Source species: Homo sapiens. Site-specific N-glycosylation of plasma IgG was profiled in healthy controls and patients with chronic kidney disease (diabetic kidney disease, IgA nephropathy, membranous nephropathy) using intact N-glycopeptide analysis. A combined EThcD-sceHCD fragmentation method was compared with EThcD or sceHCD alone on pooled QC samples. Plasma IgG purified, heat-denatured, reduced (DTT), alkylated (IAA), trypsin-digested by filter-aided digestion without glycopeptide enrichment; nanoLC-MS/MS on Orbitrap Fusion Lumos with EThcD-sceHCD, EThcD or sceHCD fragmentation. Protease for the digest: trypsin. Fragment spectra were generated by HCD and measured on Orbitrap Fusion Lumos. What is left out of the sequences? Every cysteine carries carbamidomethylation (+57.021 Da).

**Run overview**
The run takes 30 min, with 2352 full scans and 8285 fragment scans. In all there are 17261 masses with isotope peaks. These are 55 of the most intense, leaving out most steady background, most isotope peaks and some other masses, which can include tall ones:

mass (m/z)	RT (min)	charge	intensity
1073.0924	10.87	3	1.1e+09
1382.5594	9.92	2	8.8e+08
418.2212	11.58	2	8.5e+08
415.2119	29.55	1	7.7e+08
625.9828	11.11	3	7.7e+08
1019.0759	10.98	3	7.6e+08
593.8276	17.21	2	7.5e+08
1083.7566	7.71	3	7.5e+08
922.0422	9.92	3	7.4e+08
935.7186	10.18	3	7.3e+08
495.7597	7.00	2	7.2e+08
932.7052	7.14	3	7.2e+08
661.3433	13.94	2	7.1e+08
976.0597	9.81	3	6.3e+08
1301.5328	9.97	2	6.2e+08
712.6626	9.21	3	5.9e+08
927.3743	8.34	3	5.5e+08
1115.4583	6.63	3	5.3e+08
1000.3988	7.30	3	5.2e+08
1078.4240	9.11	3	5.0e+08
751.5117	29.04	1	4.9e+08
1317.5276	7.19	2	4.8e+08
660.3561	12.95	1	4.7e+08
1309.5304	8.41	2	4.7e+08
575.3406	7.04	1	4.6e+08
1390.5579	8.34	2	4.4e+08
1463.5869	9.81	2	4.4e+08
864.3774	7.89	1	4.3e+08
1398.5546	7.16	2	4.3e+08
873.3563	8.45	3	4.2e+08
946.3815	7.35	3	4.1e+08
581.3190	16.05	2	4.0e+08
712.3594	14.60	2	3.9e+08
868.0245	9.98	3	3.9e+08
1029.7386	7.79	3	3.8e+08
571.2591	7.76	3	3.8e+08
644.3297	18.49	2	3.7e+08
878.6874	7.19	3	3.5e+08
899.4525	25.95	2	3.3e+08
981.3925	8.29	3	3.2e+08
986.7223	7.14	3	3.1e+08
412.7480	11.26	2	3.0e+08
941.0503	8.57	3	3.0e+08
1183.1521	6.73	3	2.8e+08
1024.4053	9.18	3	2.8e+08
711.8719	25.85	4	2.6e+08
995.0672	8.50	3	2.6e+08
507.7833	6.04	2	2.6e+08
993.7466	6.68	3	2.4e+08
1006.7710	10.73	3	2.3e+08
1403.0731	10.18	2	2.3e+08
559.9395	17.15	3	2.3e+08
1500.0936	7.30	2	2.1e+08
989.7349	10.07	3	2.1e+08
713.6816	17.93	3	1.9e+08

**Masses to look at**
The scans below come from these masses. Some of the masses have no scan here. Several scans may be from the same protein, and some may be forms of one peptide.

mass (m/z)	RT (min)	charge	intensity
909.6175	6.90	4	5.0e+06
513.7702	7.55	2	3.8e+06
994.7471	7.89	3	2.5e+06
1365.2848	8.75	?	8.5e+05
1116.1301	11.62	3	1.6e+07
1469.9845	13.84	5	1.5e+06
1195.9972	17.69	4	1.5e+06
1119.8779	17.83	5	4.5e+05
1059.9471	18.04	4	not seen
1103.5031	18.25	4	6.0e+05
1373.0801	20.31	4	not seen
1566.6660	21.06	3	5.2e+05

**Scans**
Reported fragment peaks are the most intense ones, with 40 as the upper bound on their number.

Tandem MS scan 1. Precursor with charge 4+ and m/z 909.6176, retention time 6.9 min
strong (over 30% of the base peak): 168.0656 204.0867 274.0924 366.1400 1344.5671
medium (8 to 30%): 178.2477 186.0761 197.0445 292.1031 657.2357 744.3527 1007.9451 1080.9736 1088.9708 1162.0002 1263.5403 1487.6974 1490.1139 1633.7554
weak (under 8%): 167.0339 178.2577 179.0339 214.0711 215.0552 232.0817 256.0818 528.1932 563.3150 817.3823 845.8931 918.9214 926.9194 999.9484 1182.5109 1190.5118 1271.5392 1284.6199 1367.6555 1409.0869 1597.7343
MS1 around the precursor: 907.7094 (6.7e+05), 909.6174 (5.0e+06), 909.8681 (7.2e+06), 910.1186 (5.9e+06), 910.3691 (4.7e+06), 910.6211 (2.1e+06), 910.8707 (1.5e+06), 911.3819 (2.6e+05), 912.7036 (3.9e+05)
Candidates: no confident match

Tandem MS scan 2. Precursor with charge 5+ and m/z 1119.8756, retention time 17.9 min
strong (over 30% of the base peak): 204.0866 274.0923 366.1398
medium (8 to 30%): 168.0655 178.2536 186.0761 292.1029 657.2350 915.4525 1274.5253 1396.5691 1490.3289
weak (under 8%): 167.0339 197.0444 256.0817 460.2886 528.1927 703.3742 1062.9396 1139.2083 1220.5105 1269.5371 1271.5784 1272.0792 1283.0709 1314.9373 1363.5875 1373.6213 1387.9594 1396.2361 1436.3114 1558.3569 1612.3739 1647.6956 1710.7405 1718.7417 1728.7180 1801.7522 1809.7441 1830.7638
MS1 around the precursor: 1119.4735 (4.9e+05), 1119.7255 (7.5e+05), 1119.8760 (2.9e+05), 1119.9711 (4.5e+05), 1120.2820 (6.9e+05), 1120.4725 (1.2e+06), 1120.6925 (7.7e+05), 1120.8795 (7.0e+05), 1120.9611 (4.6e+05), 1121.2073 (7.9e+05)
Candidates: unassigned

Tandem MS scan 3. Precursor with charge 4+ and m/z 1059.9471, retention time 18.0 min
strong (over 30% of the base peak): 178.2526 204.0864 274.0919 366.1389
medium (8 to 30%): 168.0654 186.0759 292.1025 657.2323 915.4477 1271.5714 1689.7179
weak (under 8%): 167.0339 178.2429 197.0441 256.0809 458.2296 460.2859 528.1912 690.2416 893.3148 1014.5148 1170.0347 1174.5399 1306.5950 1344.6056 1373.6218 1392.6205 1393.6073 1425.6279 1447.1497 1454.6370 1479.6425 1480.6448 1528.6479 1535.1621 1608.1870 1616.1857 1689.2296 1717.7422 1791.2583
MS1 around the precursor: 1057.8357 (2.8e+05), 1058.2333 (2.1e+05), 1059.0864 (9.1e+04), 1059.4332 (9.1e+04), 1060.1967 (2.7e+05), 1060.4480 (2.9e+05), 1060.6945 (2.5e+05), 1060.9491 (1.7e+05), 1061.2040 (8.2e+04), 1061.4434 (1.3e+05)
Candidates:
1) GLTFQQN[Glycan:HexNAc4Hex4Fuc1NeuAc1]ASSMCVPDQDTAIR - 90%
Annotation: 204.09 oxonium HexNAc, 366.14 oxonium HexHexNAc, 274.09 oxonium NeuAc-H2O, 168.07 oxonium HexNAc-2H2O, 186.08 oxonium HexNAc-H2O, 915.45 y8, 657.23 oxonium HexHexNAcNeuAc, 292.10 oxonium NeuAc, 1271.57 Y1²⁺, 528.19 oxonium Hex2HexNAc, 1616.19 Y5²⁺, 1535.16 Y4²⁺, 1480.64 y13 13C, 1174.54 y10, 1344.61 Y1+Fuc²⁺, 458.23 y8²⁺, 1479.64 y13, 1014.51 y9, 1170.03 Y0²⁺, 460.29 y4, 1392.62 y12

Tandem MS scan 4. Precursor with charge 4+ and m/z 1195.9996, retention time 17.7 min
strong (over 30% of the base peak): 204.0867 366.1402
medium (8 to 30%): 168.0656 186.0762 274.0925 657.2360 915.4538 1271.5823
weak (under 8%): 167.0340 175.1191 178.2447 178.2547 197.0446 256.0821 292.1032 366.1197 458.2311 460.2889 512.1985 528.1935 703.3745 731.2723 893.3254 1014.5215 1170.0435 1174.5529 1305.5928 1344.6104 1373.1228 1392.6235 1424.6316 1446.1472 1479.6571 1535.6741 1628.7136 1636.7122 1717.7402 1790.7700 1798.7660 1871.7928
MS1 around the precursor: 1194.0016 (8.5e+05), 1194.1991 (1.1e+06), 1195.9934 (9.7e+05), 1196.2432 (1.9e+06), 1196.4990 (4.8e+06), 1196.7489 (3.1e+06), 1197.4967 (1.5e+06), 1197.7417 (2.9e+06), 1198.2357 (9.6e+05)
Candidates:
1) GLTFQQNASSMCVPDQDTAIR with an N-glycan of about 2442 Da, composition not settled - 90%
Annotation: 366.14 oxonium HexHexNAc, 204.09 oxonium HexNAc, 915.45 y8, 168.07 oxonium HexNAc-2H2O, 1271.58 Y1²⁺, 186.08 oxonium HexNAc-H2O, 528.19 oxonium Hex2HexNAc, 1344.61 Y1+Fuc²⁺, 1174.55 y10, 1014.52 y9, 1170.04 Y0²⁺, 1479.66 y13, 1373.12 Y2²⁺, 512.20 oxonium HexHexNAcFuc, 1392.62 y12, 703.37 y6, 458.23 y8²⁺, 460.29 y4, 1305.59 y11, 1636.71 b15, 175.12 y1, 1446.15 Y2+Fuc²⁺, 1424.63 b13

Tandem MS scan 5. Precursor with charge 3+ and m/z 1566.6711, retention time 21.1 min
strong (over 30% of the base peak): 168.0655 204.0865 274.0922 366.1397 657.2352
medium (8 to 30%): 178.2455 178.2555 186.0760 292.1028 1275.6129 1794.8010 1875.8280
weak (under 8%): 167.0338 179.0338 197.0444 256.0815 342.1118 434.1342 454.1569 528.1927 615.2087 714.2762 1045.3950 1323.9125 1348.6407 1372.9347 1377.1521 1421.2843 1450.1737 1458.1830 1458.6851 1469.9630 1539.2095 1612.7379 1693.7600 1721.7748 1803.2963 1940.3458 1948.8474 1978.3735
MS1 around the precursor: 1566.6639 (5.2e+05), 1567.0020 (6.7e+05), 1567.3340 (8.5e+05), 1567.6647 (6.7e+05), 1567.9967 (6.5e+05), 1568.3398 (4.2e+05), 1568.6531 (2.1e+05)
Candidates: no reliable match

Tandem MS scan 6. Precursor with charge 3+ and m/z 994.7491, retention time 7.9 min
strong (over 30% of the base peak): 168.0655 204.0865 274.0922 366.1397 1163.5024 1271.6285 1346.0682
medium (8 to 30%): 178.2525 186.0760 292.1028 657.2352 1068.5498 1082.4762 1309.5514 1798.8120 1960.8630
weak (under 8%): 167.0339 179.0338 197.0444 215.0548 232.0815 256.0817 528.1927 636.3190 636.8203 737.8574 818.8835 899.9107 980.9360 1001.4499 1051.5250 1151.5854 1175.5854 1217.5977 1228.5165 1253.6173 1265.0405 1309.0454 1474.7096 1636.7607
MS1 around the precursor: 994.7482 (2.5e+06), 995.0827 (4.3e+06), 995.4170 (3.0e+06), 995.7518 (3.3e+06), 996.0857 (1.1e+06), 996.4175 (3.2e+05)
Candidates: none found

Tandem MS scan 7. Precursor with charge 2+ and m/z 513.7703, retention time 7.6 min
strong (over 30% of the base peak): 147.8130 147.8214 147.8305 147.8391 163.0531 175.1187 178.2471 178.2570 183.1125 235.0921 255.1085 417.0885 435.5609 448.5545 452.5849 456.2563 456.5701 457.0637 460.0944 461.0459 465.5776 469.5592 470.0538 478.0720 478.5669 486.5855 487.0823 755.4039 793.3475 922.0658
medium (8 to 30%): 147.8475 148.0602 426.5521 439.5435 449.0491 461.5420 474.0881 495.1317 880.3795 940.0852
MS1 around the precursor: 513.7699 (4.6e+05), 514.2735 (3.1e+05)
Candidates:
1) DRPSGIPER - 75%
2) another sequence or form - 25%
Annotation: 456.26 y8²⁺, 755.40 y7, 175.12 y1, 255.11 b2-NH3

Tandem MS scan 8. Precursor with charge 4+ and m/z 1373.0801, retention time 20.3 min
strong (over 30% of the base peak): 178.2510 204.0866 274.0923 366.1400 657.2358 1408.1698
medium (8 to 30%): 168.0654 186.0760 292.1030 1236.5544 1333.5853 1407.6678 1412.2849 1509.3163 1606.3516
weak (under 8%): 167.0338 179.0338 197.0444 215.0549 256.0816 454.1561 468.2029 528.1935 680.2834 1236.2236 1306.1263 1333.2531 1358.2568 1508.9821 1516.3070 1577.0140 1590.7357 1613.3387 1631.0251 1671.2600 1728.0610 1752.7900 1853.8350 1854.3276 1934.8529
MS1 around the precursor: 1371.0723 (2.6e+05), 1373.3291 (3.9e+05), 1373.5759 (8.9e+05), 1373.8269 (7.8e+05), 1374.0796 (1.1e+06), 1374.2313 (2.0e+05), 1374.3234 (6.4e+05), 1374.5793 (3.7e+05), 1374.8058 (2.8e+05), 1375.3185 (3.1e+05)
Candidates: unknown

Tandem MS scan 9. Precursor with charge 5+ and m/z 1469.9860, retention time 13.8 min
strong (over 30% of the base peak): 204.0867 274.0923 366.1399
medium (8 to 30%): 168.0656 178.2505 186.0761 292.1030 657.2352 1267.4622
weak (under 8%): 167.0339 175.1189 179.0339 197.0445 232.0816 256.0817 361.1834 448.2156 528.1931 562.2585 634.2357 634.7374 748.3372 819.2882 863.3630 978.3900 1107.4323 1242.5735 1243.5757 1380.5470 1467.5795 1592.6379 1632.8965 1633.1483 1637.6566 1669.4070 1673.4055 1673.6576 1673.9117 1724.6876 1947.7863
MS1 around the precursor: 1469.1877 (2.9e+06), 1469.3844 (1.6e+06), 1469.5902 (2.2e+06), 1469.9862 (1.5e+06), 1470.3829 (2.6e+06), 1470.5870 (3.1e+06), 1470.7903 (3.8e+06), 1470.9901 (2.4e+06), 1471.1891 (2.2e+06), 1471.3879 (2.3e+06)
Candidates: no peptide assigned

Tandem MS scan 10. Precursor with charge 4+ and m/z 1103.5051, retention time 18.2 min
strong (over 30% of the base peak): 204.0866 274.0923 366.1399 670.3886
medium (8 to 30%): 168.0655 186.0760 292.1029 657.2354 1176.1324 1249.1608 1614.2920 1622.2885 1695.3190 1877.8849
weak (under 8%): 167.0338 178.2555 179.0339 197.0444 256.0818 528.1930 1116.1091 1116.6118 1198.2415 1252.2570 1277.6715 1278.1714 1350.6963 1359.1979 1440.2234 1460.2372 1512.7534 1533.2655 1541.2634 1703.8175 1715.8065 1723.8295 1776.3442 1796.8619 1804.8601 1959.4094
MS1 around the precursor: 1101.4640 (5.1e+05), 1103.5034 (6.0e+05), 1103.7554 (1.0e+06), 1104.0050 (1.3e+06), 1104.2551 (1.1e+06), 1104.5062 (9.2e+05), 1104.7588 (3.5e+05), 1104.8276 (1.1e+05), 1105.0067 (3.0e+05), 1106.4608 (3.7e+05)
Candidates: unassigned

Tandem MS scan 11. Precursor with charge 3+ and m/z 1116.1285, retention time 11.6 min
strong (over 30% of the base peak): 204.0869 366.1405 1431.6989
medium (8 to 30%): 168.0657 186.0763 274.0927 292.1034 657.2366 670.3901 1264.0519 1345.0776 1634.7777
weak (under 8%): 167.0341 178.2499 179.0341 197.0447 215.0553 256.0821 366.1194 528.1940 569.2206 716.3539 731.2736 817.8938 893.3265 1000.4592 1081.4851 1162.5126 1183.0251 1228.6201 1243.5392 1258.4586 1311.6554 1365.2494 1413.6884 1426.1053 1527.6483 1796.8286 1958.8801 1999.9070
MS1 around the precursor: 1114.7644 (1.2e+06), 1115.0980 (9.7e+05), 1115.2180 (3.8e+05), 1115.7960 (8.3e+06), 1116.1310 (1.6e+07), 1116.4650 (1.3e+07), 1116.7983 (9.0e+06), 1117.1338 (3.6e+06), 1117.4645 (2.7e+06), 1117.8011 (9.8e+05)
Candidates: unidentified

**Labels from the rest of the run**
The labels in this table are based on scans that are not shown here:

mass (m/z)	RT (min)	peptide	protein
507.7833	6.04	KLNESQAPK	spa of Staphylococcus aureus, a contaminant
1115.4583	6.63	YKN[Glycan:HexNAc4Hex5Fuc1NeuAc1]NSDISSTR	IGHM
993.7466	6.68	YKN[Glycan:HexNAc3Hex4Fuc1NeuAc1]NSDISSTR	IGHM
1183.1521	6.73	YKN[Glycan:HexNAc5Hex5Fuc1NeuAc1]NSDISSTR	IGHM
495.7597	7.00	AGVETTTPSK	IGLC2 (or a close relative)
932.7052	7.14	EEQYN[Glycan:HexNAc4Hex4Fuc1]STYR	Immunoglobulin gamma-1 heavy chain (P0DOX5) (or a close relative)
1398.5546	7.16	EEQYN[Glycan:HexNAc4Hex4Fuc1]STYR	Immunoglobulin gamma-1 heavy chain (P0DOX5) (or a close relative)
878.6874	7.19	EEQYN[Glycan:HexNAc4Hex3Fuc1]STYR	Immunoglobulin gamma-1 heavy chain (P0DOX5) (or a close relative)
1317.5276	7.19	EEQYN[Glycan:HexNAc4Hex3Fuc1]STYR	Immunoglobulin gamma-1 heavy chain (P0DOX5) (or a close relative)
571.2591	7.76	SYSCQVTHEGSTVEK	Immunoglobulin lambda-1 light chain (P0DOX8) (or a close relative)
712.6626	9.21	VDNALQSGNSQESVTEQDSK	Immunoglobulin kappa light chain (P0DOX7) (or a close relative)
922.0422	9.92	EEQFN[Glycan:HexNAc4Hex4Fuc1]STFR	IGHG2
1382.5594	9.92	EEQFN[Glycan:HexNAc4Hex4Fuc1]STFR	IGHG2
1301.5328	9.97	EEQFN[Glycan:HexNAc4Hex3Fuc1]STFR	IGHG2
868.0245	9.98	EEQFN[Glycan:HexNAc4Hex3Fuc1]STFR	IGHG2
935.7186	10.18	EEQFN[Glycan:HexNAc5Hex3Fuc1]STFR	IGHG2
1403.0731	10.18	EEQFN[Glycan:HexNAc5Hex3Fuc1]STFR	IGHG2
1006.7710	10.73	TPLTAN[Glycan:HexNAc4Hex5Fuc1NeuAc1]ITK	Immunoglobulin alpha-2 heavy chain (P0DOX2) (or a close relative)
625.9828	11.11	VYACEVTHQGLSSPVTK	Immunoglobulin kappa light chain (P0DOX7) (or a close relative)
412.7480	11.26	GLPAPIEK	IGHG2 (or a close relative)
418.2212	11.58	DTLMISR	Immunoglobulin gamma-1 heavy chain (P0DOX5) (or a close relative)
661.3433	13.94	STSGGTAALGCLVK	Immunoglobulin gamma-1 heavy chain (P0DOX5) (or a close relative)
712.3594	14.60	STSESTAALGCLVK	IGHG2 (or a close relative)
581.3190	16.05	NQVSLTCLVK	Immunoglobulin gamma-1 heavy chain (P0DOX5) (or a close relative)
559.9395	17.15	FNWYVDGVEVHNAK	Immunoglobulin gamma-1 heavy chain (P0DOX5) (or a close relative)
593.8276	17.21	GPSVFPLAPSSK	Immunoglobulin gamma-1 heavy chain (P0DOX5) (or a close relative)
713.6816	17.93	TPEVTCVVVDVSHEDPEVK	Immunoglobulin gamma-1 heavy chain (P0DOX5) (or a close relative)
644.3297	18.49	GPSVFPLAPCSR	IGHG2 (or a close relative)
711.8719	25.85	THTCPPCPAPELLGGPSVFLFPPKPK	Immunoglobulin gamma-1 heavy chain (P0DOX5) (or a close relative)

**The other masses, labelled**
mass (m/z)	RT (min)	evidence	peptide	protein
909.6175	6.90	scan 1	unknown	-
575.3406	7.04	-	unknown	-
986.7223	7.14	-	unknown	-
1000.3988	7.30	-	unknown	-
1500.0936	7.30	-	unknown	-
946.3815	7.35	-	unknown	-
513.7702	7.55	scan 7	DRPSGIPER (uncertain)	IGLV3-21, if the peptide is right
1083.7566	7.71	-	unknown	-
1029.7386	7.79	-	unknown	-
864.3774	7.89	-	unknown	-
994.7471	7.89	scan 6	unknown	-
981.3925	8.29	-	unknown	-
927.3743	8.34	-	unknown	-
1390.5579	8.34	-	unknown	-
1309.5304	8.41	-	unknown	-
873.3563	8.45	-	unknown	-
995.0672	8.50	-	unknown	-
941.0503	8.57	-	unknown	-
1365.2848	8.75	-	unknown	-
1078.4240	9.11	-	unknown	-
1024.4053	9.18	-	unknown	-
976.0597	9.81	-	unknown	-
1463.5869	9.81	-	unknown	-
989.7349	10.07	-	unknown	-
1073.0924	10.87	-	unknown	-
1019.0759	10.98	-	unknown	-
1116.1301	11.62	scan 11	unknown	-
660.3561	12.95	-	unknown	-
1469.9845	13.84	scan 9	unknown	-
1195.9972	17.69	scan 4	GLTFQQNASSMCVPDQDTAIR plus an N-glycan near 2442 Da; its composition is open	IGHM (or a close relative)
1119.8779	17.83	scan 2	unknown	-
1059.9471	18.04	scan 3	GLTFQQN[Glycan:HexNAc4Hex4Fuc1NeuAc1]ASSMCVPDQDTAIR	IGHM (or a close relative)
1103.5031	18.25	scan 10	unknown	-
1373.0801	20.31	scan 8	unknown	-
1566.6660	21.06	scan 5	unknown	-
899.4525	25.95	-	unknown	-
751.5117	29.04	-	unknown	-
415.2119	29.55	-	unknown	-